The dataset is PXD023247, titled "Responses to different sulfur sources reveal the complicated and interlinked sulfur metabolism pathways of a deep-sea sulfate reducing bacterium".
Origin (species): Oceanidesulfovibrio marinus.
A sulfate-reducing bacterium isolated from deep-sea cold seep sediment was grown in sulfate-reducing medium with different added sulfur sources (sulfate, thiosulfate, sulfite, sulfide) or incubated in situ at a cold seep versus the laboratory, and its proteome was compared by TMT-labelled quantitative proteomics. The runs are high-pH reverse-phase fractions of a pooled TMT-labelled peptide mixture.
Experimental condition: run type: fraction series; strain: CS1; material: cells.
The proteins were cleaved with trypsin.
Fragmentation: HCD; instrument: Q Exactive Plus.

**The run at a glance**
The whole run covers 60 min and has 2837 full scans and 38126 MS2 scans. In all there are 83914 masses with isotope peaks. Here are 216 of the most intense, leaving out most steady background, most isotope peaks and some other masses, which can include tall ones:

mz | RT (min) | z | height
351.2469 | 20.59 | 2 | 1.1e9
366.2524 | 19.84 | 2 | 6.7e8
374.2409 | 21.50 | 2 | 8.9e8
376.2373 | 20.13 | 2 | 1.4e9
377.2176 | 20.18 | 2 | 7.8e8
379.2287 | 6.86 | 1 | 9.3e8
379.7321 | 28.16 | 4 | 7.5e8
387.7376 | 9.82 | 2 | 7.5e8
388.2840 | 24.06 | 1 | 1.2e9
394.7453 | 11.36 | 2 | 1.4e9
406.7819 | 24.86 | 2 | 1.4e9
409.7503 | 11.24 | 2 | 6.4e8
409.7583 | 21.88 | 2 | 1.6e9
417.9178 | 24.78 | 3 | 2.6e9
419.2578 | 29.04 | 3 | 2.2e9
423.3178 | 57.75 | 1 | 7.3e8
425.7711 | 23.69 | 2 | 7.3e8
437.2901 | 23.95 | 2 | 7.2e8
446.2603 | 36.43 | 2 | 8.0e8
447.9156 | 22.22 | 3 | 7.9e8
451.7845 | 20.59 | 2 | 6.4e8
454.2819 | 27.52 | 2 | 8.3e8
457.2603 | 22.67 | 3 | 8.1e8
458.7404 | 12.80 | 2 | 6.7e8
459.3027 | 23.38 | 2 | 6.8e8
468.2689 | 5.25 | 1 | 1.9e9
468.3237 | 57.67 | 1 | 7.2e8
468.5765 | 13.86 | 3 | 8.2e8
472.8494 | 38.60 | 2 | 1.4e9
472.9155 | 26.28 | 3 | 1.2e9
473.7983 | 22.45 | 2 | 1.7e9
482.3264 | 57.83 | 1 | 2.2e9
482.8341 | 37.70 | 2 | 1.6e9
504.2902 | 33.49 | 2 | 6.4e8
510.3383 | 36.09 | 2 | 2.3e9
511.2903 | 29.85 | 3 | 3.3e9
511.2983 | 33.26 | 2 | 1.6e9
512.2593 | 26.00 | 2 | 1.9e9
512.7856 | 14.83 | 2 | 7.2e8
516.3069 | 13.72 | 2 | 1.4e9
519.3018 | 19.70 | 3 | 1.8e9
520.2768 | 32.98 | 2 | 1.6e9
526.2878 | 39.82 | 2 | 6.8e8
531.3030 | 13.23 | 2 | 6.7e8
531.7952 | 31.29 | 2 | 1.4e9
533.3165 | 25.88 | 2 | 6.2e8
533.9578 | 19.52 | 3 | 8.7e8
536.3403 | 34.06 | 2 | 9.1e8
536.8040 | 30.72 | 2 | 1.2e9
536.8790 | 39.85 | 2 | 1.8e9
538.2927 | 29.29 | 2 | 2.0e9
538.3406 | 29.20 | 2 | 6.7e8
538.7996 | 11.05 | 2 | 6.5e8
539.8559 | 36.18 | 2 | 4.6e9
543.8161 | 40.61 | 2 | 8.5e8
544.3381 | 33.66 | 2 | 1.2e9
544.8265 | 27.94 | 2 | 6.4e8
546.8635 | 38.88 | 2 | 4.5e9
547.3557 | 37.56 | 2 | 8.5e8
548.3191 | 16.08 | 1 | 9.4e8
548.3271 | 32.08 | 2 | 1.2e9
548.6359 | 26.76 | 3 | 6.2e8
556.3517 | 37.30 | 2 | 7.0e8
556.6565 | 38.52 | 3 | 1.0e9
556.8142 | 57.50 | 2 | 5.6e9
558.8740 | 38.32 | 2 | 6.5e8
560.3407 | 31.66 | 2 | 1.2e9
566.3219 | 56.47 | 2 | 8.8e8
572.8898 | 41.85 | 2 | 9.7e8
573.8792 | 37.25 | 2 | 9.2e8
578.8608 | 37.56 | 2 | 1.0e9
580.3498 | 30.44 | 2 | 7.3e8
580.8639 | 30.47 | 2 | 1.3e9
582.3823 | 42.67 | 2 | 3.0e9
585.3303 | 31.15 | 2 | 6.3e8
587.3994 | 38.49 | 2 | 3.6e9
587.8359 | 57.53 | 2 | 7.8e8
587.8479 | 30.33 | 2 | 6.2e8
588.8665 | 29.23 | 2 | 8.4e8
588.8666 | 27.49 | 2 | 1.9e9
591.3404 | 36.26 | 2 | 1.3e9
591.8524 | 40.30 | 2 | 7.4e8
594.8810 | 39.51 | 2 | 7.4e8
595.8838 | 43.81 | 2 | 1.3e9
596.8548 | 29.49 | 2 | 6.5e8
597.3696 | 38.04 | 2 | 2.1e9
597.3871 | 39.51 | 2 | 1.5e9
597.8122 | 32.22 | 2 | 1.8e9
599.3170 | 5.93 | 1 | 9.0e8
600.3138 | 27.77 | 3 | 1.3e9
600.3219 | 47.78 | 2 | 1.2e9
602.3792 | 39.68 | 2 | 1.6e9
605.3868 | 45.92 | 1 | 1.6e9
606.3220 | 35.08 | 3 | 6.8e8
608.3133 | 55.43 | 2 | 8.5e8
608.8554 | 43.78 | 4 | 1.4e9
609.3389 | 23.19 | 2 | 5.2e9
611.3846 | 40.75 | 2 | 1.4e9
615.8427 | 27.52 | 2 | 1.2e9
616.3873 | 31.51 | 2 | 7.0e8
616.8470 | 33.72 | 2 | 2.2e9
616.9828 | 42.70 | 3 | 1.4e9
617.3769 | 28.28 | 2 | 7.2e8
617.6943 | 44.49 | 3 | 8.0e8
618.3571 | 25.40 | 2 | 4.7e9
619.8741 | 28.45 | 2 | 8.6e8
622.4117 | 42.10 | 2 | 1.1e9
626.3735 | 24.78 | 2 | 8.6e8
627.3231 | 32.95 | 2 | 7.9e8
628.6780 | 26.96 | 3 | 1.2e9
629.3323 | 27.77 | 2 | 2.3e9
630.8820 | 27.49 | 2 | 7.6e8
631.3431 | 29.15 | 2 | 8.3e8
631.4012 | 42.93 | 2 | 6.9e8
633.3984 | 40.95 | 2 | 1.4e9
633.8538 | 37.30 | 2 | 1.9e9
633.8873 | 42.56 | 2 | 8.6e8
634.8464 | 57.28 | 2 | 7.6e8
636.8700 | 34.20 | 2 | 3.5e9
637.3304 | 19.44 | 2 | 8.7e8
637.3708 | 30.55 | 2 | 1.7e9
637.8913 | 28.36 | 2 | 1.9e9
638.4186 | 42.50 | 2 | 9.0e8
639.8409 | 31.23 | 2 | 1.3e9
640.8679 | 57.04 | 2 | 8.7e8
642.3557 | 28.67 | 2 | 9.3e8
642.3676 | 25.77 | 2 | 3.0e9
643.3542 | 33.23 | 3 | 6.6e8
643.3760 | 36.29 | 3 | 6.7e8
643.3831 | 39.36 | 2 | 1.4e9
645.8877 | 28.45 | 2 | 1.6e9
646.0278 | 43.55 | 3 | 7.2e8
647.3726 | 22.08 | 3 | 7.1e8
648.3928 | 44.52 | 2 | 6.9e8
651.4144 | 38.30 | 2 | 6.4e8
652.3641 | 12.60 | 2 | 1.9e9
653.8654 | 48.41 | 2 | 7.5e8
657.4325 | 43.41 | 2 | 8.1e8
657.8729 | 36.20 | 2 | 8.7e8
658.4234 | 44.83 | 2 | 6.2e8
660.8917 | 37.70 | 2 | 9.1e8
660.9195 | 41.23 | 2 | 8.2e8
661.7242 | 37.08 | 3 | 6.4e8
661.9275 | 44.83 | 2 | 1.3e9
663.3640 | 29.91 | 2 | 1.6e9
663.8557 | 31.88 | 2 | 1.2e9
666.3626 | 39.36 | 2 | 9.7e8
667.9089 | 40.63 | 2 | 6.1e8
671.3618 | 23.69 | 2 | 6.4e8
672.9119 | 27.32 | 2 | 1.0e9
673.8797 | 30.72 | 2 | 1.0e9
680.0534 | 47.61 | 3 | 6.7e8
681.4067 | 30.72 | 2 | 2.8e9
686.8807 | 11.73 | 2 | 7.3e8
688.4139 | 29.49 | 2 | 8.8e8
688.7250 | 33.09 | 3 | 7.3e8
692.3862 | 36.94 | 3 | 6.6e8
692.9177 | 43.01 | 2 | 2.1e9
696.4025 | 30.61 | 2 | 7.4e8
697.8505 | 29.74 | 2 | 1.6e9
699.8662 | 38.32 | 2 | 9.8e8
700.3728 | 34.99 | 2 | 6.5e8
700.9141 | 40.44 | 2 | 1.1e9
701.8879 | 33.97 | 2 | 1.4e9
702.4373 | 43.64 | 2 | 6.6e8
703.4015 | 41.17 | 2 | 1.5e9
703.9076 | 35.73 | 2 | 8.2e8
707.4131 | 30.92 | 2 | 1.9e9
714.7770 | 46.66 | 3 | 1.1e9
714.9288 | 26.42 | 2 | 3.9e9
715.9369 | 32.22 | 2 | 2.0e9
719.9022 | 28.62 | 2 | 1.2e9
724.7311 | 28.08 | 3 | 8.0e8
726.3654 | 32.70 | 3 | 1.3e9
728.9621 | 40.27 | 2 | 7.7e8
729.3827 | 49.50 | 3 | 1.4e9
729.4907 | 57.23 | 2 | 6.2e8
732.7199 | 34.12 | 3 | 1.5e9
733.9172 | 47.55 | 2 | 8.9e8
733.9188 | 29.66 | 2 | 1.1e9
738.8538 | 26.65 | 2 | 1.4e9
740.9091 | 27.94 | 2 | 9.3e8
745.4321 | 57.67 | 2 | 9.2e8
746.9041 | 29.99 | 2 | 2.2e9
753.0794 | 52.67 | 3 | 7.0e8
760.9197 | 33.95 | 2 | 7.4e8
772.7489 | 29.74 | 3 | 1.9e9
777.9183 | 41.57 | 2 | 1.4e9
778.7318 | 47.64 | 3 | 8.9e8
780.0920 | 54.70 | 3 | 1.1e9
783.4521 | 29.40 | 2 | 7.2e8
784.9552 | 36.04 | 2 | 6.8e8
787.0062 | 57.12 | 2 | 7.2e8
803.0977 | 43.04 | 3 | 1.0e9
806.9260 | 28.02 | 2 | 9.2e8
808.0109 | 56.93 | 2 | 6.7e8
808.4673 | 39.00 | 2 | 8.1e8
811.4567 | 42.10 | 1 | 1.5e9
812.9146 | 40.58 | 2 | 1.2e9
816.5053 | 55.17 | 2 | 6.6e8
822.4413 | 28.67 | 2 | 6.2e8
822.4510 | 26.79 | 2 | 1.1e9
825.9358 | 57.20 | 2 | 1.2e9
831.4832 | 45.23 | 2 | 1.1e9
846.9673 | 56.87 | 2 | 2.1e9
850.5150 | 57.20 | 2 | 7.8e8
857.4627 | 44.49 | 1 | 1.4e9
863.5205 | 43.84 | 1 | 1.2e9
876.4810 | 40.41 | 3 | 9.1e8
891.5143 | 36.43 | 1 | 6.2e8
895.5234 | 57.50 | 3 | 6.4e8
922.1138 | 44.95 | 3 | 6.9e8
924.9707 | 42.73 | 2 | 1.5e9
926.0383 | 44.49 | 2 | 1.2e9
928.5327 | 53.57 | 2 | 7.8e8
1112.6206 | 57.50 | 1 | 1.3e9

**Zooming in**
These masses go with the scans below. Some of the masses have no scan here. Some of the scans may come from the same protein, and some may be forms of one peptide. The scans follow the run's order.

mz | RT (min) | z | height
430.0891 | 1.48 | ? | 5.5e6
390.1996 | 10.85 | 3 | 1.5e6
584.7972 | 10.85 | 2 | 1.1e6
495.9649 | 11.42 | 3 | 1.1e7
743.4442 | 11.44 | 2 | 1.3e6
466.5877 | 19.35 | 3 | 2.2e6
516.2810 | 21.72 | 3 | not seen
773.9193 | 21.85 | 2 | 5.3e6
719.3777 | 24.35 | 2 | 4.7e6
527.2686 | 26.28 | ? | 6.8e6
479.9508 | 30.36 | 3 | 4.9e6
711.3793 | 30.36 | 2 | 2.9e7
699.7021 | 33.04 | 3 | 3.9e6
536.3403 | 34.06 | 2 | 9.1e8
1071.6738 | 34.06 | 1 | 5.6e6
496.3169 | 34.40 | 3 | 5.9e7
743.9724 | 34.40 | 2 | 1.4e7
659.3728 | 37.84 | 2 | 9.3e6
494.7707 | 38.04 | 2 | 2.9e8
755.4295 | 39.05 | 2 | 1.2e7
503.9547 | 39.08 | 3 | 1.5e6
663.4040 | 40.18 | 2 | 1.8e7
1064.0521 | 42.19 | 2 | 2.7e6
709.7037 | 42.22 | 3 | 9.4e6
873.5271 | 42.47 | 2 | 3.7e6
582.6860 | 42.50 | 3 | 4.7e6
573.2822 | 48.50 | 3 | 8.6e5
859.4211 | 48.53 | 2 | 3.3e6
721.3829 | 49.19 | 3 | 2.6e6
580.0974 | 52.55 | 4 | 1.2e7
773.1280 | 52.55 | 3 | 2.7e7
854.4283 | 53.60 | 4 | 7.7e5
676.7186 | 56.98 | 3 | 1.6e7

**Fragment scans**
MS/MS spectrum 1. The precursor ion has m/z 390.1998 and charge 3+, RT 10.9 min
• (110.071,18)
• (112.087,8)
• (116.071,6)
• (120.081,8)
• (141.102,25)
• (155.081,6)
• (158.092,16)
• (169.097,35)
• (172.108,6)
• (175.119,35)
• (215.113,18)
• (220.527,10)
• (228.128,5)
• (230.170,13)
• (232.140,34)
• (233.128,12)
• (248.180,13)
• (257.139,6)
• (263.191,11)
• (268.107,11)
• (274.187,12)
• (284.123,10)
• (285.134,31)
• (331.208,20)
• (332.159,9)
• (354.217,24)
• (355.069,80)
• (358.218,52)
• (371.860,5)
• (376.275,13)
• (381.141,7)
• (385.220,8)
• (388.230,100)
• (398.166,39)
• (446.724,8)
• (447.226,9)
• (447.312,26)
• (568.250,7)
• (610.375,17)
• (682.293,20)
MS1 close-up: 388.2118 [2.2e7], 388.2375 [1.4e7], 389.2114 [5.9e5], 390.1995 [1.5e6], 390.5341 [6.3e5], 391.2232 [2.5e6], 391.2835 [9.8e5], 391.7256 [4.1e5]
Candidates, best first:
  FHPGENVGVGR (prob. 99%)
From: Large ribosomal subunit protein bL27 (rpmA, A0A6P1ZJZ6)
Peak annotations:
ion	m/z
y1	175.119
y2	232.140
y3	331.208
y4	388.230
b2	285.134
b5	568.250
b6	682.293
y1-17	158.092
y2-17	215.113
a2	257.139
int. PGE	284.123
int. PGEN	398.166
immonium H	110.071
immonium R-17	112.087
immonium F	120.081

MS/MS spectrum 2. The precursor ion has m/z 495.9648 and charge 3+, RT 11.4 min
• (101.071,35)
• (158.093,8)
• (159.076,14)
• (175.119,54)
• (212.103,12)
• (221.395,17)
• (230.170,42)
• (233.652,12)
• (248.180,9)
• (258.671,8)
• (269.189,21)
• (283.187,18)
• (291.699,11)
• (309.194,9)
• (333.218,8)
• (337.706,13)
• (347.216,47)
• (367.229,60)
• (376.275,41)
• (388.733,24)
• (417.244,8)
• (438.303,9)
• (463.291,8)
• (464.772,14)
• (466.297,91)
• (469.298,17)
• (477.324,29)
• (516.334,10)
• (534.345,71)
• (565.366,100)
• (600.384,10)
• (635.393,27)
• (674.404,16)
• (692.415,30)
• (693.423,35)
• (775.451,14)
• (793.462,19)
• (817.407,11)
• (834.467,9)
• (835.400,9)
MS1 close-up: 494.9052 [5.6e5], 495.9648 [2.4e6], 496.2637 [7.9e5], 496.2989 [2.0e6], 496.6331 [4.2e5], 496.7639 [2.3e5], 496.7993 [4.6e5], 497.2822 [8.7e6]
Candidates, best first:
  [+229.1629]-HVVQTGTGTK[+229.1629] (prob. 99%)
From: Penicillin-binding protein 1A (DQK91_03505, A0A6P1ZJ69)
Peak annotations:
ion	m/z
y1	376.275
y2	477.324
y3	534.345
y4	635.393
y5	692.415
y6	793.462
b1	367.229
b2	466.297
b2^2	233.652
b3	565.366
b3^2	283.187
b4	693.423
b4^2	347.216
y3-18	516.334
y3-18^2	258.671
y4-18^2	309.194
y5-18	674.404
y5-18^2	337.706
y6-18	775.451
b5-18^2	388.733
b6-17	834.467
b6-18^2	417.244
a2	438.303
int. TG	159.076
immonium Q	101.071
tag ion	230.170

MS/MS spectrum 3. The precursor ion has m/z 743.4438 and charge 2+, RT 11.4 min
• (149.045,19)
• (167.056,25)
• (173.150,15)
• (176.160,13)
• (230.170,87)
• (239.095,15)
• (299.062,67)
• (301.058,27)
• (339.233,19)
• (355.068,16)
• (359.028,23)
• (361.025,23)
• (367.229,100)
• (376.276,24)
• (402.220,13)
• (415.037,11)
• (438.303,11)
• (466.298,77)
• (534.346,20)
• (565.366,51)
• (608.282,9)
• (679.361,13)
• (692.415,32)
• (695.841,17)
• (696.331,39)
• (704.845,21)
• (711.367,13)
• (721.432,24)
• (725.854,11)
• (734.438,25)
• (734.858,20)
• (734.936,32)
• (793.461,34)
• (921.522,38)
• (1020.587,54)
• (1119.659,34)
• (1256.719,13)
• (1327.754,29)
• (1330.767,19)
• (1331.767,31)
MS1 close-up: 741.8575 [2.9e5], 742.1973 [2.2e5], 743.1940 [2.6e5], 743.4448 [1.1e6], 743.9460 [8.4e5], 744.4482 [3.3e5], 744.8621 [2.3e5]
Same neutral mass as scan 2, at another charge and at about the same time. The peaks in common include scan 2's b1, b2, b3, y1, y3, y5 and y6.
Candidates, best first:
  [+229.1629]-HVVQTGTGTK[+229.1629] (prob. 99%)
From: Penicillin-binding protein 1A (DQK91_03505, A0A6P1ZJ69)
Peak annotations:
ion	m/z
y1	376.276
y3	534.346
y5	692.415
y6	793.461
y7	921.522
y8	1020.587
y9	1119.659
b1	367.229
b2	466.298
b3	565.366
a1	339.233
a2	438.303
prec-18^2	734.438
prec-17^2	734.936
tag ion	230.170

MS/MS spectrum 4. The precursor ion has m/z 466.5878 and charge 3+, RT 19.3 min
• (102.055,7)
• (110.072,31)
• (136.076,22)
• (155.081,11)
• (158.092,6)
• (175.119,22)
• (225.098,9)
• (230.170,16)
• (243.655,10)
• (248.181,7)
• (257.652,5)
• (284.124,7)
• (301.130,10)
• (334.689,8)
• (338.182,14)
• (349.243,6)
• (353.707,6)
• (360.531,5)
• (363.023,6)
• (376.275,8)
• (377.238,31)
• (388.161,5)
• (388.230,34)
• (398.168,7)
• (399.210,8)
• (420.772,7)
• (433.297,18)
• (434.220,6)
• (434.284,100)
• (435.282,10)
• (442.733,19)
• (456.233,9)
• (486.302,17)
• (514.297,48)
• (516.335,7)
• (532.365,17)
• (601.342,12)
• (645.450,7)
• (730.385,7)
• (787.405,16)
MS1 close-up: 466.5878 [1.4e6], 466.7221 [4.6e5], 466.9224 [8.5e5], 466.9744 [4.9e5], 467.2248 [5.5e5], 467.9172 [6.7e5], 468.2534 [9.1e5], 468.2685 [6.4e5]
Relative to scan 1, the neutral mass is about 229.16 Da heavier. Shared peaks include scan 1's y1 and y4. Shifted by that mass: that scan's b2 to 514.297.
Candidates, best first:
  [+229.1629]-FHPGENVGVGR (prob. 99%)
From: Large ribosomal subunit protein bL27 (rpmA, A0A6P1ZJZ6)
Peak annotations:
ion	m/z
y1	175.119
y4	388.230
y6	601.342
y7	730.385
y8	787.405
y9^2	442.733
b1	377.238
b2	514.297
b2^2	257.652
b4^2	334.689
b5^2	399.210
b6^2	456.233
y1-17	158.092
y9-17^2	434.220
a1	349.243
a2	486.302
int. PG	155.081
int. PGE	284.124
int. PGEN	398.168
immonium E	102.055
immonium H	110.072
tag ion	230.170

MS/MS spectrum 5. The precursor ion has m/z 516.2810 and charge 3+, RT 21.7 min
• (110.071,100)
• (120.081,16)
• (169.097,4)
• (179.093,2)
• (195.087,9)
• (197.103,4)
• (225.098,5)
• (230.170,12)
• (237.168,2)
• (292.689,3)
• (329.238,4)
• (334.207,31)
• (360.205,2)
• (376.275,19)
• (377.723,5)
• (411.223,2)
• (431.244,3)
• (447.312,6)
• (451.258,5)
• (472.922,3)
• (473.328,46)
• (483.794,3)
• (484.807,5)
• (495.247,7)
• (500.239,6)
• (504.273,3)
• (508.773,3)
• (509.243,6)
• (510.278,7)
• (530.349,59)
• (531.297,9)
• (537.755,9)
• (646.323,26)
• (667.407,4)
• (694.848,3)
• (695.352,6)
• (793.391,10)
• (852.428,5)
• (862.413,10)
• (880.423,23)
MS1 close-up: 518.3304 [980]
Candidates, best first:
  [+229.1629]-VSDDFSHGPK[+229.1629] (prob. 99%)
From: Lipoprotein (DQK91_13625, A0A6P1ZEJ6)
Peak annotations:
ion	m/z
y1	376.275
y2	473.328
y2^2	237.168
y3	530.349
y4	667.407
y4^2	334.207
y5^2	377.723
y6^2	451.258
y7^2	508.773
b1	329.238
b3	531.297
b4	646.323
b5	793.391
b6	880.423
b7^2	509.243
b8^2	537.755
b6-18	862.413
b7-18^2	500.239
a6	852.428
prec-18^3	510.278
int. HG	195.087
int. SH-28	197.103
int. SH	225.098
immonium H	110.071
immonium F	120.081
tag ion	230.170

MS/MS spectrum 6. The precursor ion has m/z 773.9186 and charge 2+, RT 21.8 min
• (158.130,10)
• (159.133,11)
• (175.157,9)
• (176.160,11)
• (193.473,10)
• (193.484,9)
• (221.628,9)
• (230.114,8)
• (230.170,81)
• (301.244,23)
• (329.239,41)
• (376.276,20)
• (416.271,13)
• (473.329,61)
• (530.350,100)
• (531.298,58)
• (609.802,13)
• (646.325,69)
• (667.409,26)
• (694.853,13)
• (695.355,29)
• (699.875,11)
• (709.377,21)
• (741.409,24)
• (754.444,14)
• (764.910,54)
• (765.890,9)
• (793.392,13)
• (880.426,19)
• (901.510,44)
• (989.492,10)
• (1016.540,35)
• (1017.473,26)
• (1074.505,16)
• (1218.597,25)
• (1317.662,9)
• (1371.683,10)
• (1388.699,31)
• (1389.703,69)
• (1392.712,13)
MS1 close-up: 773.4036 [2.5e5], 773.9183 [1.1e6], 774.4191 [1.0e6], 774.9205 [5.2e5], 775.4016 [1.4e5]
Same neutral mass as scan 5, in a different charge state and at about the same time. The peaks in common include that scan's b3, b4, b5, b6, y1, y2, y3 and y4.
Candidates, best first:
  [+229.1629]-VSDDFSHGPK[+229.1629] (prob. 99%)
From: Lipoprotein (DQK91_13625, A0A6P1ZEJ6)
Peak annotations:
ion	m/z
y1	376.276
y2	473.329
y3	530.350
y4	667.409
y5	754.444
y6	901.510
y7	1016.540
y9	1218.597
y9^2	609.802
b1	329.239
b2	416.271
b3	531.298
b4	646.325
b5	793.392
b6	880.426
b8	1074.505
a1	301.244
prec-18^2	764.910
tag ion	230.170

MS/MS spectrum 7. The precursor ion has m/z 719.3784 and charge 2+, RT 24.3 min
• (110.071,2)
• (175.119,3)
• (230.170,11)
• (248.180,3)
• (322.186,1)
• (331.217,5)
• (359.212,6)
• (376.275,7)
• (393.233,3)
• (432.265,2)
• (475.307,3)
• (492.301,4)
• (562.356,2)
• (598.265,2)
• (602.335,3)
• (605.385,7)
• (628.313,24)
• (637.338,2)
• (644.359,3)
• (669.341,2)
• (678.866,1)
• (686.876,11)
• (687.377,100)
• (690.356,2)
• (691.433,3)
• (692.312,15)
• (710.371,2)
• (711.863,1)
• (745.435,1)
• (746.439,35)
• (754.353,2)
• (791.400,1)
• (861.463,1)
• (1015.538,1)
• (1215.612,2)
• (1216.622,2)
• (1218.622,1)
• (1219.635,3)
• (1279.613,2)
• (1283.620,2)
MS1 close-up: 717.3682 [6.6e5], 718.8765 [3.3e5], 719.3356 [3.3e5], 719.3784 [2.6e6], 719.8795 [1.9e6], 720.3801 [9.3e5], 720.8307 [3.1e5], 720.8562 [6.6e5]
Candidates, best first:
  [+229.1629]-EM[+15.9949]ADPSWK[+229.1629] (prob. 99%)
From: Penicillin-binding protein 1A (DQK91_03505, A0A6P1ZJ69)
Peak annotations:
ion	m/z
y1	376.275
y2	562.356
y4	746.439
y5	861.463
b1	359.212
b4	692.312
y7-64	1015.538
b4-64	628.313
a1	331.217
prec-64^2	687.377
prec-18^2	710.371
tag ion	230.170

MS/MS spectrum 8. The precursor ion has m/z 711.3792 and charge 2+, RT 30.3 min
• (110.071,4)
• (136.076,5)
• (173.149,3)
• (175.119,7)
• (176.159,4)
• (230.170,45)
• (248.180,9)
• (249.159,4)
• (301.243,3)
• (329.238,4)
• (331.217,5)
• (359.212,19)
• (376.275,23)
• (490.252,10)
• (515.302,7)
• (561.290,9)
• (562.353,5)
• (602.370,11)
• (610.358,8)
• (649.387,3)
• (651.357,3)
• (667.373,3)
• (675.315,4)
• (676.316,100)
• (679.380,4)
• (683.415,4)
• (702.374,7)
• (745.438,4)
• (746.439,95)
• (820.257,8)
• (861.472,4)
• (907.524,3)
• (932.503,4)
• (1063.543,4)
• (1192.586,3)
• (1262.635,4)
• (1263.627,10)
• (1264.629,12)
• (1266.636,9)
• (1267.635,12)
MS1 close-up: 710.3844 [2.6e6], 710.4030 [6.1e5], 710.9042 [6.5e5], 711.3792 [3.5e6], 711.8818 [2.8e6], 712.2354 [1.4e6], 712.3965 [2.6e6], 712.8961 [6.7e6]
Compared with scan 7, this peptide measures about 16.00 Da lighter. Recurring here: scan 7's b1, y1, y2, y4 and y5. Shifted by that mass: scan 7's b4 to 676.316.
Candidates, best first:
  [+229.1629]-EMADPSWK[+229.1629] (prob. 99%)
From: Penicillin-binding protein 1A (DQK91_03505, A0A6P1ZJ69)
Peak annotations:
ion	m/z
y1	376.275
y2	562.353
y3	649.387
y4	746.439
y5	861.472
y6	932.503
y7	1063.543
b1	359.212
b2	490.252
b3	561.290
b4	676.316
a1	331.217
prec-18^2	702.374
tag ion	230.170

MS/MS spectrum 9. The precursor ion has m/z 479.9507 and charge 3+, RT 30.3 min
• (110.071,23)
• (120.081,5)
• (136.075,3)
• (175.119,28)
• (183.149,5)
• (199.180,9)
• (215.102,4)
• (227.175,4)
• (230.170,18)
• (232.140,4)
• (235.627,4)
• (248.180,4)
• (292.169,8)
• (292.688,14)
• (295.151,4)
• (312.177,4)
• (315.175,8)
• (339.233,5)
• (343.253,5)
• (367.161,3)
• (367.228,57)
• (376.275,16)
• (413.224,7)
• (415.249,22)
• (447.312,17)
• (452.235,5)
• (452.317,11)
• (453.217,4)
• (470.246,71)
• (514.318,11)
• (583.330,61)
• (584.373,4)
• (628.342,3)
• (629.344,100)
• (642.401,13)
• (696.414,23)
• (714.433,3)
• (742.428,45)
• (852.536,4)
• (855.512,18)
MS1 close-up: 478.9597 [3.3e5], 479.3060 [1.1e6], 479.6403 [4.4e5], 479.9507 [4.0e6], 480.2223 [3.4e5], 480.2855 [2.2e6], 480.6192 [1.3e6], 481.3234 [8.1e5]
Candidates, best first:
  [+229.1629]-GQVDILIGTHR (prob. 99%)
From: Transcription-repair-coupling factor (mfd, A0ABX6NC67)
Peak annotations:
ion	m/z
y1	175.119
y2	312.177
y3	413.224
y4	470.246
y4^2	235.627
y5	583.330
y5^2	292.169
y6	696.414
b2	415.249
b3	514.318
b4	629.344
b5	742.428
b6	855.512
y2-17	295.151
y4-18	452.235
y4-17	453.217
a5	714.433
int. IL-28	199.180
int. VD	215.102
int. IL	227.175
immonium H	110.071
tag ion	230.170

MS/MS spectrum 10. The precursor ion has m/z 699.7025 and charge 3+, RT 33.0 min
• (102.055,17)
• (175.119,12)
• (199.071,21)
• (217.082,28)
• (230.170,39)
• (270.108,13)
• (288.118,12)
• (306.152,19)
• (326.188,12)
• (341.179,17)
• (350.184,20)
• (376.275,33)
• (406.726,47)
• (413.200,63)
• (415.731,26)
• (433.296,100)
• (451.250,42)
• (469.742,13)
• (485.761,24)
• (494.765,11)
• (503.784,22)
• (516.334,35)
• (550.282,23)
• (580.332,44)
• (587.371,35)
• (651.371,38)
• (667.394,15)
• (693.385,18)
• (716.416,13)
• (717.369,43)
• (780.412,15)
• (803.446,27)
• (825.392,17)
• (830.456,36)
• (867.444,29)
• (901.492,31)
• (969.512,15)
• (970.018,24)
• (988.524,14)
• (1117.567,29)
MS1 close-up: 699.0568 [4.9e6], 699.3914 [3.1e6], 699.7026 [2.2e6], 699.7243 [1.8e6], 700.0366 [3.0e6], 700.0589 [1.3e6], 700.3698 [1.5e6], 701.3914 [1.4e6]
Candidates, best first:
  [+229.1629]-AQNSSIASELSEAM[+15.9949]GK[+229.1629] (prob. 99%)
From: DegT/DnrJ/EryC1/StrS family aminotransferase (E8L03_01805, A0ABX6NAX2)
Peak annotations:
ion	m/z
y1	376.275
y2	433.296
y3	580.332
y4	651.371
y4^2	326.188
y5	780.412
y6	867.444
b5	717.369
b6	830.456
b7	901.492
b8	988.524
b9	1117.567
y3-64	516.334
y4-64	587.371
y5-64	716.416
y6-64	803.446
int. ASE-18	270.108
int. ASE	288.118
immonium E	102.055
tag ion	230.170

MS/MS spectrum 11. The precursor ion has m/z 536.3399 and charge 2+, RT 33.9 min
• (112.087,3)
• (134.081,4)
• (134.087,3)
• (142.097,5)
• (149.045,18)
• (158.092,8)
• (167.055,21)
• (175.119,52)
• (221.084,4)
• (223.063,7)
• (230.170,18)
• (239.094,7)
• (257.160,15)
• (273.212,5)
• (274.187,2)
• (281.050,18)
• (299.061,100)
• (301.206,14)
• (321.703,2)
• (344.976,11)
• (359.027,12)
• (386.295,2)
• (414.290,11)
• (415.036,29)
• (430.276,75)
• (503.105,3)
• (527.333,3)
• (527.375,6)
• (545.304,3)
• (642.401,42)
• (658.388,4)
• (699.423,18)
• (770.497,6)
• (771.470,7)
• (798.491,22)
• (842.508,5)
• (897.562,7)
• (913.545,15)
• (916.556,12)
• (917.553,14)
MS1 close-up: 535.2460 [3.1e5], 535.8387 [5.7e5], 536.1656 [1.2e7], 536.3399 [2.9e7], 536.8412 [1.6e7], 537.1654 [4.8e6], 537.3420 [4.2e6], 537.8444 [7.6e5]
Candidates, best first:
  [+229.1629]-ALIDGVVR (prob. 99%)
From: Large ribosomal subunit protein bL27 (rpmA, A0A6P1ZJZ6)
Peak annotations:
ion	m/z
y1	175.119
y2	274.187
y4	430.276
y5	545.304
y6	658.388
y7	771.470
b1	301.206
b2	414.290
b3	527.375
b4	642.401
b5	699.423
b6	798.491
b7	897.562
y1-17	158.092
y2-17	257.160
a1	273.212
a2	386.295
a6	770.497
prec-18^2	527.333
immonium R-17	112.087
tag ion	230.170

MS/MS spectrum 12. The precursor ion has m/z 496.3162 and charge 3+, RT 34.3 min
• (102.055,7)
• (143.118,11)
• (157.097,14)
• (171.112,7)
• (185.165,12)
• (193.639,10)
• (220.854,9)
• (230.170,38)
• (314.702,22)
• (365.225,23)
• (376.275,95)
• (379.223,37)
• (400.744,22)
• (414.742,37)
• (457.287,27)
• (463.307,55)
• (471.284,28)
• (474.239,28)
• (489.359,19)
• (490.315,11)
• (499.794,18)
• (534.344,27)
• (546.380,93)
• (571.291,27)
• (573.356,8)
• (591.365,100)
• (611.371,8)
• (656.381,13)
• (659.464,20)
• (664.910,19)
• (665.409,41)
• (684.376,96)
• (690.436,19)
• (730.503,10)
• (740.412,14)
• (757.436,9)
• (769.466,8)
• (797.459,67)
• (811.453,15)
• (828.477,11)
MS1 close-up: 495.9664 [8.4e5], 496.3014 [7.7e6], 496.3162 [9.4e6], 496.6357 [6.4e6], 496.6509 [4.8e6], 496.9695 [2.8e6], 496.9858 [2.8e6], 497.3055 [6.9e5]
Candidates, best first:
  [+229.1629]-RLEEALGLK[+229.1629] (prob. 99%)
From: Tryptophan synthase beta chain (trpB, A0ABX6NIE9)
Peak annotations:
ion	m/z
y1	376.275
y2	489.359
y3	546.380
y4	659.464
y5	730.503
b1^2	193.639
b3^2	314.702
b4	757.436
b4^2	379.223
b5	828.477
b5^2	414.742
b6^2	471.284
b7^2	499.794
b3-17	611.371
b4-17	740.412
b5-17	811.453
prec-18^3	490.315
int. LG-28	143.118
int. LG	171.112
immonium E	102.055
tag ion	230.170
Probable second peptide in the scan: [+229.1629]-DEPILVGASK[+229.1629]/3 at m/z 496.30, with y2 463.307, b2 474.239, y3 534.344, b3 571.291, y4 591.365, b4 684.376, y5 690.436, b5 797.459

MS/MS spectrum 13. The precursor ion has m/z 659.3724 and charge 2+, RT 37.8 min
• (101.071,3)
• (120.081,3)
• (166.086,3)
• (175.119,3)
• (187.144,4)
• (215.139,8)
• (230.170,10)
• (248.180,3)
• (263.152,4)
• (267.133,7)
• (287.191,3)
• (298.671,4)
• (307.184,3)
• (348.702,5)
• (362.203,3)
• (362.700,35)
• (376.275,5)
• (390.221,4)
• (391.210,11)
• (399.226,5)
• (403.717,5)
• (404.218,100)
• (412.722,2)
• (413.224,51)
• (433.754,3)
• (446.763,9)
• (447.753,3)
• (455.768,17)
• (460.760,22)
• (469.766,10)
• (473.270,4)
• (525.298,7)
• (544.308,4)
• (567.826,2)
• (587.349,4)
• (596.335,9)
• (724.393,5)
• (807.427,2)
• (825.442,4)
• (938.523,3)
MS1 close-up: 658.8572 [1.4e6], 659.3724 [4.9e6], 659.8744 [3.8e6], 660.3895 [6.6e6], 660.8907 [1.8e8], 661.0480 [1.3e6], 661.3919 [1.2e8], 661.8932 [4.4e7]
Candidates, best first:
  [+229.1629]-ASHAQTILTF (prob. 99%)
From: Transcription-repair-coupling factor (mfd, A0ABX6NC67)
Peak annotations:
ion	m/z
y1	166.086
y2	267.133
b3	525.298
b4	596.335
b5	724.393
b5^2	362.700
b6	825.442
b6^2	413.224
b7	938.523
b7^2	469.766
y3-18	362.203
b6-18	807.427
b6-18^2	404.218
b7-18^2	460.760
b9-18^2	567.826
int. TI-28	187.144
int. TI	215.139
immonium Q	101.071
immonium F	120.081
tag ion	230.170

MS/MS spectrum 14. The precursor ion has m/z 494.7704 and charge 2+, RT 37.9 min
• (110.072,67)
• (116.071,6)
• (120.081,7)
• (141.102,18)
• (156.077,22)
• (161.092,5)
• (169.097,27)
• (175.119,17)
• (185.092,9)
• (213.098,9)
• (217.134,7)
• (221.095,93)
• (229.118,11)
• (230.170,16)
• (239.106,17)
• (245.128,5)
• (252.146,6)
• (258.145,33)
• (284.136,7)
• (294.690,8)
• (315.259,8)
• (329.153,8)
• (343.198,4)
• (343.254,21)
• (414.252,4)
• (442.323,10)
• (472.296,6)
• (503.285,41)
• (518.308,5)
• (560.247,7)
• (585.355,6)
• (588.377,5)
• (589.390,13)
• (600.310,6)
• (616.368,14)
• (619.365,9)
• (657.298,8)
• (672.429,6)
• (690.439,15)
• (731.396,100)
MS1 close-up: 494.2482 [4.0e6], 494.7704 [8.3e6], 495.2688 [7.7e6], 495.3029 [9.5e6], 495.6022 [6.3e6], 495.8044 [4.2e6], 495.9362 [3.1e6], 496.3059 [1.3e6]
Candidates, best first:
  [+229.1629]-IC[+57.0215]IDPAA (prob. 65%)
From: Large ribosomal subunit protein bL27 (rpmA, A0A6P1ZJZ6), if the peptide is right
Peak annotations:
ion	m/z
y2	161.092
y3	258.145
b1	343.254
b2	503.285
b3	616.368
b4	731.396
a1	315.259
a3	588.377
tag ion	230.170

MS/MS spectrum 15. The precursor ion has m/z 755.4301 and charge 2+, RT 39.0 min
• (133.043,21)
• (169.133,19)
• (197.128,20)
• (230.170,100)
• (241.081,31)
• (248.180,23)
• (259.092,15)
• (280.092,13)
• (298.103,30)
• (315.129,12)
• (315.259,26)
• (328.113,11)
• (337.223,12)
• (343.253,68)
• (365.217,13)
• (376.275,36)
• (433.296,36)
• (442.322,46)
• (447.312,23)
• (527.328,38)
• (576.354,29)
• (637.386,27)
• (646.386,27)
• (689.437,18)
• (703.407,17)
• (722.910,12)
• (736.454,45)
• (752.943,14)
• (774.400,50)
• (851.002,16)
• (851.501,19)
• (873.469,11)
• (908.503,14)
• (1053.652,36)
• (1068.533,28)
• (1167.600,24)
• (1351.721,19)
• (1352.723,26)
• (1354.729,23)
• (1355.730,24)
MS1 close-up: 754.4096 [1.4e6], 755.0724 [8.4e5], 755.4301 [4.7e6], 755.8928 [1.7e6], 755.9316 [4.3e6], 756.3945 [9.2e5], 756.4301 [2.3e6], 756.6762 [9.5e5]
Candidates, best first:
  [+229.1629]-LVC[+57.0215]GDVGFGK[+229.1629] (prob. 99%)
From: Transcription-repair-coupling factor (mfd, A0ABX6NC67)
Peak annotations:
ion	m/z
y1	376.275
y2	433.296
y4	637.386
y5	736.454
y7	908.503
y8	1068.533
y9	1167.600
b1	343.253
b2	442.322
b5	774.400
b6	873.469
a1	315.259
immonium C(cam)	133.043
tag ion	230.170

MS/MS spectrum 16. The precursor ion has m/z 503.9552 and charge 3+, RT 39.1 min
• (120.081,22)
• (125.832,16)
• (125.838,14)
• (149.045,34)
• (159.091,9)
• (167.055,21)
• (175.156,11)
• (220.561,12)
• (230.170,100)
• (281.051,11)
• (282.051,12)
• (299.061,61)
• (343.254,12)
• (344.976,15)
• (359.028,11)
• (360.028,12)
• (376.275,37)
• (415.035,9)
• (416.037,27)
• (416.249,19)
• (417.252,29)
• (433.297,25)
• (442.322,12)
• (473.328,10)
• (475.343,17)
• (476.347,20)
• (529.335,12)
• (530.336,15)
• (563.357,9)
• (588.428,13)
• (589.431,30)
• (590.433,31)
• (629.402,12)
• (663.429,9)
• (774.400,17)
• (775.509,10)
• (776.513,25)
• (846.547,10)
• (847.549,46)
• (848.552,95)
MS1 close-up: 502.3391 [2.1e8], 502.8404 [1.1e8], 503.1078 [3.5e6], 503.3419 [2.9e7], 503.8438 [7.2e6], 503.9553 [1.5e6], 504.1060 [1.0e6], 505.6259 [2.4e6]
The same neutral mass as scan 15, in a different charge state and at about the same time. Recurring here: scan 15's b1, b2, b5, y1 and y2.
Candidates, best first:
  [+229.1629]-LVC[+57.0215]GDVGFGK[+229.1629] (prob. 90%)
From: Transcription-repair-coupling factor (mfd, A0ABX6NC67)
Peak annotations:
ion	m/z
y1	376.275
y2	433.297
b1	343.254
b2	442.322
b5	774.400
immonium F	120.081
tag ion	230.170

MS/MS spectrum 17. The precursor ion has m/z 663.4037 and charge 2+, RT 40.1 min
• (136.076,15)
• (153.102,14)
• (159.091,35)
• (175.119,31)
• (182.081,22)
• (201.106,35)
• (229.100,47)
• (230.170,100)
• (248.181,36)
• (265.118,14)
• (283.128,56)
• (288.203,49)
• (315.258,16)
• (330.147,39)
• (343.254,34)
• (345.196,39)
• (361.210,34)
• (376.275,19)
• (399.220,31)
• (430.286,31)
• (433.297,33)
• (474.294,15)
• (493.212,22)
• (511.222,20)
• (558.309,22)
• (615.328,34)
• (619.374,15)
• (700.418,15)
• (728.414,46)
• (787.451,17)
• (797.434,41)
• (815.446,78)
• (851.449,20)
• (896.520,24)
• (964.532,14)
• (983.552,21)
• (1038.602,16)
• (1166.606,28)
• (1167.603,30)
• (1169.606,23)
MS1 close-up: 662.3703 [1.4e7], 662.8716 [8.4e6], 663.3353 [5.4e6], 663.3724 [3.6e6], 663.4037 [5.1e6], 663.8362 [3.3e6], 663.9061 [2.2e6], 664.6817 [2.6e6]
Candidates, best first:
  [+229.1629]-LSPPATLELR (prob. 90%)
From: Transcription-repair-coupling factor (mfd, A0ABX6NC67)
Peak annotations:
ion	m/z
y1	175.119
y2	288.203
y8	896.520
y9	983.552
b1	343.254
b2	430.286
b8	1038.602
a1	315.258
tag ion	230.170

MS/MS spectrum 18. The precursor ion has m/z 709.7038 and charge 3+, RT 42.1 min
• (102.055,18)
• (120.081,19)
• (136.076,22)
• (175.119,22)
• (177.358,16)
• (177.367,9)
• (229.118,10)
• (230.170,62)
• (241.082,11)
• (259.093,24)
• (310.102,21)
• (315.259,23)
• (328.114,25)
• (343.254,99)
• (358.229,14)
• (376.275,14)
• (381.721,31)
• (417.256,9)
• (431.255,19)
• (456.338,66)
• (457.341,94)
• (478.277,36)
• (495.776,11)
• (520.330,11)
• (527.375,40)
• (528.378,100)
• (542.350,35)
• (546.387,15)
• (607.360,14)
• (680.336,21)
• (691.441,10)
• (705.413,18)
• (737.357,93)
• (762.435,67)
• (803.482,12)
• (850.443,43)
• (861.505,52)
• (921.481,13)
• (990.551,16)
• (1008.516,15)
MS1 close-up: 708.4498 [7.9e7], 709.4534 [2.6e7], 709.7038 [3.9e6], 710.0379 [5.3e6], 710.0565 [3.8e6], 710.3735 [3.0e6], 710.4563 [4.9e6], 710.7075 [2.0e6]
Candidates, best first:
  [+229.1629]-LAQYGVEESAIGSDGFVR (prob. 99%)
From: Lipoprotein (DQK91_13625, A0A6P1ZEJ6)
Peak annotations:
ion	m/z
y1	175.119
y4	478.277
y6	680.336
y7	737.357
y8	850.443
y9	921.481
y10	1008.516
b1	343.254
b3	542.350
b4	705.413
b5	762.435
b6	861.505
b7	990.551
a1	315.259
int. VE	229.118
int. EE-18	241.082
int. EE	259.093
immonium E	102.055
immonium F	120.081
immonium Y	136.076
tag ion	230.170

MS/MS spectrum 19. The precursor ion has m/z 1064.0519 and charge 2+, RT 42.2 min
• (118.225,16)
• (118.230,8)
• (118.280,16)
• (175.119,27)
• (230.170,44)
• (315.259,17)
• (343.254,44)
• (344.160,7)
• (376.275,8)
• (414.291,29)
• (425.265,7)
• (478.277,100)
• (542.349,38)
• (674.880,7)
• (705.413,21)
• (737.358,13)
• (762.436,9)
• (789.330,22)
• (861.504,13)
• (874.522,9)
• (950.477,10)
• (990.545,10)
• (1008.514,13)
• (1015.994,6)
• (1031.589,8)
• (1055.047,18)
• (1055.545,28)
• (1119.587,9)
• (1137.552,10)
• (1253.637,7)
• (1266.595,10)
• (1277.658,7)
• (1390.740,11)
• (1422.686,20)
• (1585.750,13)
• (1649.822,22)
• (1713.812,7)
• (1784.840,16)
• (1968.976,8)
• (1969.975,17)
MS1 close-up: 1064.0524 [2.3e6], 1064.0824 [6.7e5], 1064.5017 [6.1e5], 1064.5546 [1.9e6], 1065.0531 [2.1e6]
The same neutral mass as scan 18, in a different charge state and at about the same time. The peaks in common include that scan's b4, b5, b6, b7, y1, y4, y7 and y10.
Candidates, best first:
  [+229.1629]-LAQYGVEESAIGSDGFVR (prob. 99%)
From: Lipoprotein (DQK91_13625, A0A6P1ZEJ6)
Peak annotations:
ion	m/z
y1	175.119
y4	478.277
y7	737.358
y10	1008.514
y11	1137.552
y12	1266.595
y14	1422.686
y15	1585.750
y16	1713.812
y17	1784.840
b1	343.254
b2	414.291
b3	542.349
b4	705.413
b5	762.436
b6	861.504
b7	990.545
b8	1119.587
b10	1277.658
b11	1390.740
b14	1649.822
a1	315.259
prec-18^2	1055.047
prec-17^2	1055.545
tag ion	230.170

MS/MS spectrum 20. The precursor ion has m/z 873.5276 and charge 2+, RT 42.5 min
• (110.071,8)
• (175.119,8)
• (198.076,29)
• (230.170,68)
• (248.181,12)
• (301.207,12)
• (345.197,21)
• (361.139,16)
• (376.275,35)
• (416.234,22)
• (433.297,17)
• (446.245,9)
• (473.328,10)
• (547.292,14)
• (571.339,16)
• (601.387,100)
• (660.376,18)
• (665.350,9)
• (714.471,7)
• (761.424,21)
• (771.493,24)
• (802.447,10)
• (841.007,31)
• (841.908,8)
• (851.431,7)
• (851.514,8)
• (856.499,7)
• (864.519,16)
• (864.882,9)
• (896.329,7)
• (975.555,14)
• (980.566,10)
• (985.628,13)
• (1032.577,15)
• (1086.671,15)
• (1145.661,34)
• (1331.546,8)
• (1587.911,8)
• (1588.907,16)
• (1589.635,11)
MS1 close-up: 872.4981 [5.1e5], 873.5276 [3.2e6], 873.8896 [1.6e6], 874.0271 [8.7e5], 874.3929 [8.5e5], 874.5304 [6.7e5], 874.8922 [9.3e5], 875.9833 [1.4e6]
Candidates, best first:
  [+229.1629]-DTTLTLTGLPAGK[+229.1629] (prob. 99%)
From: Lipoprotein (DQK91_13625, A0A6P1ZEJ6)
Peak annotations:
ion	m/z
y1	376.275
y2	433.297
y4	601.387
y5	714.471
y6	771.493
y8	985.628
y9	1086.671
b1	345.197
b2	446.245
b3	547.292
b4	660.376
b5	761.424
b7	975.555
b8	1032.577
b9	1145.661
b6-18	856.499
prec-18^2	864.519
tag ion	230.170

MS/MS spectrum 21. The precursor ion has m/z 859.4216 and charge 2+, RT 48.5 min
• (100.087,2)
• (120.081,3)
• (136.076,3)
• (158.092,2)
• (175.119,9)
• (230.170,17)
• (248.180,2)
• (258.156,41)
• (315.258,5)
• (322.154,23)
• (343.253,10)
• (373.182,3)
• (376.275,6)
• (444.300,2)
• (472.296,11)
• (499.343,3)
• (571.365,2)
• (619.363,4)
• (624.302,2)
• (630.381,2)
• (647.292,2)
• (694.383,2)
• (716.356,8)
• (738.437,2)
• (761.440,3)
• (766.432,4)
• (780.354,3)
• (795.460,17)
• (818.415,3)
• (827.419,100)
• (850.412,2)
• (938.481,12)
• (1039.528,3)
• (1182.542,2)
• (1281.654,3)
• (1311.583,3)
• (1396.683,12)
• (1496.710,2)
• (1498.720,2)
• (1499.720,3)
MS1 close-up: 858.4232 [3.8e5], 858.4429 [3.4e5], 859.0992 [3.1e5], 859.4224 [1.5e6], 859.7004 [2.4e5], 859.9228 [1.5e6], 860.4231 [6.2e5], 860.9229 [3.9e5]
Candidates, best first:
  [+229.1629]-LEFFGDTLEDM[+15.9949]R (prob. 99%)
From: Transcription-repair-coupling factor (mfd, A0ABX6NC67)
Peak annotations:
ion	m/z
y1	175.119
y2	322.154
y6	780.354
b1	343.253
b2	472.296
b3	619.363
b4	766.432
b6	938.481
b7	1039.528
b9	1281.654
b10	1396.683
y1-17	158.092
y2-64	258.156
y3-64	373.182
y6-64	716.356
y10-64	1182.542
y11-64	1311.583
a1	315.258
a2	444.300
a4	738.437
prec-64^2	827.419
prec-18^2	850.412
immonium F	120.081
tag ion	230.170

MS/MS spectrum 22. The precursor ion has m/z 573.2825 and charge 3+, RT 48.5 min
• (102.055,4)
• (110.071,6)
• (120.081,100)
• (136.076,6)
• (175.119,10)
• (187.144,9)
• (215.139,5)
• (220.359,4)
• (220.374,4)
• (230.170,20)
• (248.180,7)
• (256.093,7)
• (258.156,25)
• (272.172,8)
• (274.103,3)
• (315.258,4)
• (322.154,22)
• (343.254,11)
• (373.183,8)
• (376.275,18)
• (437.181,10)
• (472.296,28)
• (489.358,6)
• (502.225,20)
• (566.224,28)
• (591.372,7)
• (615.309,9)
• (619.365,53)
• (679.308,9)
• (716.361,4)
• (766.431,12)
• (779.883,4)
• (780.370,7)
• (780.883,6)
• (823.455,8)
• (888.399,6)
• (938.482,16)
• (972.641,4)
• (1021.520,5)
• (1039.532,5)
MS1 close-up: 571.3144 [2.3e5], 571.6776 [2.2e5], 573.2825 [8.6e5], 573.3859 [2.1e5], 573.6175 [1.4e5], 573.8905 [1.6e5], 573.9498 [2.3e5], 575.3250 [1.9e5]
The same neutral mass as scan 21, at another charge and at about the same time. Recurring here: that scan's b1, b2, b3, b4, b6, b7, y1 and y2.
Candidates, best first:
  [+229.1629]-LEFFGDTLEDM[+15.9949]R (prob. 99%)
From: Transcription-repair-coupling factor (mfd, A0ABX6NC67)
Peak annotations:
ion	m/z
y1	175.119
y2	322.154
y3	437.181
y4	566.224
y5	679.308
b1	343.254
b2	472.296
b3	619.365
b4	766.431
b5	823.455
b6	938.482
b7	1039.532
y2-64	258.156
y3-64	373.183
y4-64	502.225
y5-64	615.309
y6-64	716.361
y8-64	888.399
b7-18	1021.520
a1	315.258
a3	591.372
int. TL-28	187.144
int. TL	215.139
int. GDT-18	256.093
int. GDT	274.103
immonium E	102.055
immonium F	120.081
tag ion	230.170

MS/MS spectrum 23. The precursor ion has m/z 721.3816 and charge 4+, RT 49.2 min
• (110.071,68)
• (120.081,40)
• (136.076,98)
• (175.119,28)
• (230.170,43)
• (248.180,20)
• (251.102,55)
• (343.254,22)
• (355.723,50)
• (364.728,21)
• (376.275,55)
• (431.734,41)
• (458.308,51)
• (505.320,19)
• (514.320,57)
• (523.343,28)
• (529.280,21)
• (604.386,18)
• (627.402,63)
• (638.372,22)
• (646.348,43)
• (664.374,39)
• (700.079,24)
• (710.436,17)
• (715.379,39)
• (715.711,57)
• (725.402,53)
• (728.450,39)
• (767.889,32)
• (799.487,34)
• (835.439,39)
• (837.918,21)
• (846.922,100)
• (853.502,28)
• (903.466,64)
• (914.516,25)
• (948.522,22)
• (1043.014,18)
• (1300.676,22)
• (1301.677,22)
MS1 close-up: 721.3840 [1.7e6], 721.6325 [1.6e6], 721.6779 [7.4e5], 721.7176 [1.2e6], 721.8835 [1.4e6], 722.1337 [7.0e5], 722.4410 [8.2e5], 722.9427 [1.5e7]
Candidates, best first: unknown

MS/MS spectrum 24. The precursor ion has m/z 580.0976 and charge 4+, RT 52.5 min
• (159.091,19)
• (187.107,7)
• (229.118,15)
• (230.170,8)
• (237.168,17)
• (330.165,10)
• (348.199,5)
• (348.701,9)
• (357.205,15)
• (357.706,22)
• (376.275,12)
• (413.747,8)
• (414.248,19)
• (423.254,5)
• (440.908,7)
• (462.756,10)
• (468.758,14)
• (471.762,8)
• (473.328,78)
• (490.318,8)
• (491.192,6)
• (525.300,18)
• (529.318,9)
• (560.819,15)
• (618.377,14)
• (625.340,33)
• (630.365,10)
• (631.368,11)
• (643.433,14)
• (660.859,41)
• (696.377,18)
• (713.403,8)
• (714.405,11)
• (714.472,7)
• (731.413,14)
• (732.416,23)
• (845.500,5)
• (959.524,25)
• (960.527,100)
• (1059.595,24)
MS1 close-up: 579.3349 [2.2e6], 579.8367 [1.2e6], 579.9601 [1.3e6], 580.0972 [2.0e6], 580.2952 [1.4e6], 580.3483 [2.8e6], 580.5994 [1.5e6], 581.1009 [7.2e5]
Candidates, best first:
  [+229.1629]-HVQDLNLAEAAVLAGLPK[+229.1629] (prob. 99%)
From: Penicillin-binding protein 1A (DQK91_03505, A0A6P1ZJ69)
Peak annotations:
ion	m/z
y1	376.275
y2	473.328
y2^2	237.168
y4	643.433
y5	714.472
b6^2	468.758
b7^2	525.300
b8^2	560.819
b9^2	625.340
b10^2	660.859
b11^2	696.377
tag ion	230.170

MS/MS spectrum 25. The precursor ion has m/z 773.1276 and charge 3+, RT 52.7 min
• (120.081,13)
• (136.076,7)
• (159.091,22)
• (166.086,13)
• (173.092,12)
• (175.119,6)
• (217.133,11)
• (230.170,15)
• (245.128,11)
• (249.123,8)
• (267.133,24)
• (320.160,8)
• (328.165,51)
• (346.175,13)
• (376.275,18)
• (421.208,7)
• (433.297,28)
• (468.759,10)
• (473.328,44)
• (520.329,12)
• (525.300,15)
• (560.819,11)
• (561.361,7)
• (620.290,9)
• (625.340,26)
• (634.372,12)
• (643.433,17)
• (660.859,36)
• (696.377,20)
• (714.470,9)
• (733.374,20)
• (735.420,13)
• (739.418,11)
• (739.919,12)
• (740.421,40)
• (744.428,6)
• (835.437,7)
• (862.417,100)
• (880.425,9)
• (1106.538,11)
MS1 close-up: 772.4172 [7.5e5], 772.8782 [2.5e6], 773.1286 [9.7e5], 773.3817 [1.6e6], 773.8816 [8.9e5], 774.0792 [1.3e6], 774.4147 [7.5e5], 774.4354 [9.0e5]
Same neutral mass as scan 24, in a different charge state and at about the same time. Recurring here: that scan's b8^2, b9^2, b10^2, b11^2, y1, y2, y4 and y5.
Candidates, best first:
  [+229.1629]-HVQDLNLAEAAVLAGLPK[+229.1629] (prob. 99%)
From: Penicillin-binding protein 1A (DQK91_03505, A0A6P1ZJ69)
Peak annotations:
ion	m/z
y1	376.275
y2	473.328
y4	643.433
y5	714.470
b6^2	468.759
b7^2	525.300
b8^2	560.819
b9^2	625.340
b10^2	660.859
b11^2	696.377
tag ion	230.170

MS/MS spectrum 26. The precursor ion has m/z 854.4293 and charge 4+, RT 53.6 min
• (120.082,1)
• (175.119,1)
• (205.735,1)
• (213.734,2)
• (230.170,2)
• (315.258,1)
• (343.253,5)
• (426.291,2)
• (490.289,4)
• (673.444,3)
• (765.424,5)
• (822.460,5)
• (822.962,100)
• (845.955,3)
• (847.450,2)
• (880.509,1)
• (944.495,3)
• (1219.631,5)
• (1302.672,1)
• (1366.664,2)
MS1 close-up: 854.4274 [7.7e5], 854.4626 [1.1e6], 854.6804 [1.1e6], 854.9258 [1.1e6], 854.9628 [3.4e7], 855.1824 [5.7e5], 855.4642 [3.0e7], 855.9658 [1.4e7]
Candidates, best first:
  [+229.1629]-SAAM[+15.9949]DSGFTPASVVEDQPIEYWDPVTK[+229.1629] (prob. 50%)
  [+229.1629]-SAAMDSGFTPASVVEDQPIEYW[+15.9949]DPVTK[+229.1629] (prob. 10%)
The peaks do not settle the modification site.
From: Penicillin-binding protein 1A (DQK91_03505, A0A6P1ZJ69), if the peptide is right
Peak annotations (first sequence):
ion	m/z
y4	673.444
immonium F	120.082
tag ion	230.170

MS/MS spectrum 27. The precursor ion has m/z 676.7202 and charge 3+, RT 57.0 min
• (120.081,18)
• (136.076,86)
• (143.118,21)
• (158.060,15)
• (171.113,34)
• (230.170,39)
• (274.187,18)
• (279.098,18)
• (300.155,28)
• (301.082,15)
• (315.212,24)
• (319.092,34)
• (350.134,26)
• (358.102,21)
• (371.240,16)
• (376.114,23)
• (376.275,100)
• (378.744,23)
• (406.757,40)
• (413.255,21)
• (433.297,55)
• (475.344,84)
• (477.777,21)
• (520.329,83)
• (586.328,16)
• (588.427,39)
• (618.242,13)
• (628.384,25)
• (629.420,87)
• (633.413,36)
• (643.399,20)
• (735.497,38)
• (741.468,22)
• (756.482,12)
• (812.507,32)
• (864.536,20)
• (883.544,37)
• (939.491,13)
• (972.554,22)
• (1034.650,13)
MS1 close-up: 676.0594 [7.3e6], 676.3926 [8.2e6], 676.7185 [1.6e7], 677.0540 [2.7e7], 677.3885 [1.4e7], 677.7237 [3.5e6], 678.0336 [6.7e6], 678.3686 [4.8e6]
Candidates, best first:
  [+229.1629]-GLLDLAAYDAYLSGK[+229.1629] (prob. 99%)
From: Tryptophan synthase beta chain (trpB, A0ABX6NIE9)
Peak annotations:
ion	m/z
y1	376.275
y2	433.297
y3	520.329
y4	633.413
b4	628.384
b5	741.468
b6	812.507
b7	883.544
int. DLA	300.155
int. AYD	350.134
immonium Y	136.076
tag ion	230.170

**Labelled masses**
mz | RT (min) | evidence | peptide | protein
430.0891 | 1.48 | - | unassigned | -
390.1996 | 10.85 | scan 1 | FHPGENVGVGR | rpmA
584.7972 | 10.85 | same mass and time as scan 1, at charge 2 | FHPGENVGVGR | rpmA
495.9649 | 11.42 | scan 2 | [+229.1629]-HVVQTGTGTK[+229.1629] | Penicillin-binding protein 1A (A0A6P1ZJ69)
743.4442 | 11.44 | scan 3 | [+229.1629]-HVVQTGTGTK[+229.1629] | Penicillin-binding protein 1A (A0A6P1ZJ69)
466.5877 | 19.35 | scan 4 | [+229.1629]-FHPGENVGVGR | rpmA
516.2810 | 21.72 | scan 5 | [+229.1629]-VSDDFSHGPK[+229.1629] | Lipoprotein (A0A6P1ZEJ6)
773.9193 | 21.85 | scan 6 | [+229.1629]-VSDDFSHGPK[+229.1629] | Lipoprotein (A0A6P1ZEJ6)
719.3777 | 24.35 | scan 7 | [+229.1629]-EM[+15.9949]ADPSWK[+229.1629] | Penicillin-binding protein 1A (A0A6P1ZJ69)
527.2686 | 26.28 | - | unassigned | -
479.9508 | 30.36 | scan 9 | [+229.1629]-GQVDILIGTHR | mfd
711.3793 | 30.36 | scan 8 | [+229.1629]-EMADPSWK[+229.1629] | Penicillin-binding protein 1A (A0A6P1ZJ69)
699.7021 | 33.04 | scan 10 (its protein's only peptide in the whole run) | [+229.1629]-AQNSSIASELSEAM[+15.9949]GK[+229.1629] | DegT/DnrJ/EryC1/StrS family aminotransferase (A0ABX6NAX2) (rests on one peptide)
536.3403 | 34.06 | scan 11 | [+229.1629]-ALIDGVVR | rpmA
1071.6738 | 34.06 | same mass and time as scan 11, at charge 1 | [+229.1629]-ALIDGVVR | rpmA
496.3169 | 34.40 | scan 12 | [+229.1629]-RLEEALGLK[+229.1629] | trpB
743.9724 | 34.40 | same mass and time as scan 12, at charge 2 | [+229.1629]-RLEEALGLK[+229.1629] | trpB
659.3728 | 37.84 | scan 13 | [+229.1629]-ASHAQTILTF | mfd
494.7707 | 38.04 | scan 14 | [+229.1629]-IC[+57.0215]IDPAA (uncertain) | rpmA, if the peptide is right
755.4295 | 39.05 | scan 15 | [+229.1629]-LVC[+57.0215]GDVGFGK[+229.1629] | mfd
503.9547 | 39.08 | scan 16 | [+229.1629]-LVC[+57.0215]GDVGFGK[+229.1629] | mfd
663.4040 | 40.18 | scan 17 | [+229.1629]-LSPPATLELR | mfd
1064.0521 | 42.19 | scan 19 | [+229.1629]-LAQYGVEESAIGSDGFVR | Lipoprotein (A0A6P1ZEJ6)
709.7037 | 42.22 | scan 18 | [+229.1629]-LAQYGVEESAIGSDGFVR | Lipoprotein (A0A6P1ZEJ6)
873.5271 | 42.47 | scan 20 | [+229.1629]-DTTLTLTGLPAGK[+229.1629] | Lipoprotein (A0A6P1ZEJ6)
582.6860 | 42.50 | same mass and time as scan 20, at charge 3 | [+229.1629]-DTTLTLTGLPAGK[+229.1629] | Lipoprotein (A0A6P1ZEJ6)
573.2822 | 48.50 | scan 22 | [+229.1629]-LEFFGDTLEDM[+15.9949]R | mfd
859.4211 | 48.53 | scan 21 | [+229.1629]-LEFFGDTLEDM[+15.9949]R | mfd
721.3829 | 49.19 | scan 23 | unassigned | -
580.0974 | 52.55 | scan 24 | [+229.1629]-HVQDLNLAEAAVLAGLPK[+229.1629] | Penicillin-binding protein 1A (A0A6P1ZJ69)
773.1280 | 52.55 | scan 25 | [+229.1629]-HVQDLNLAEAAVLAGLPK[+229.1629] | Penicillin-binding protein 1A (A0A6P1ZJ69)
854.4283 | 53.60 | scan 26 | [+229.1629]-SAAM[+15.9949]DSGFTPASVVEDQPIEYWDPVTK[+229.1629] (only a guess) | Penicillin-binding protein 1A (A0A6P1ZJ69), if the peptide is right
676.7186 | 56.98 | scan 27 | [+229.1629]-GLLDLAAYDAYLSGK[+229.1629] | trpB

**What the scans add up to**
- Scans 1, 4 and 11: 2 peptides of Large ribosomal subunit protein bL27 (rpmA, A0A6P1ZJZ6). These scans cover residues 45-55 and 61-68 of its 88 residues. Scan 14 may belong here too.
- Scans 2, 3, 7, 8, 24 and 25: 3 peptides of Penicillin-binding protein 1A (DQK91_03505, A0A6P1ZJ69). These scans cover residues 196-213, 261-268 and 689-698 of its 831 residues. Scan 26 may belong here too.
- Scans 5, 6, 18, 19 and 20: 3 peptides of Lipoprotein (DQK91_13625, A0A6P1ZEJ6). These scans cover residues 55-64, 86-98 and 142-159 of its 214 residues.
- Scans 9, 13, 15, 16, 17, 21 and 22: 5 peptides of Transcription-repair-coupling factor (mfd, A0ABX6NC67). These scans cover residues 191-202, 418-427, 656-665, 733-743 and 1140-1149 of its 1180 residues.
- Scans 12 and 27: 2 peptides of Tryptophan synthase beta chain (trpB, A0ABX6NIE9). These scans cover residues 86-94 and 411-425 of its 446 residues.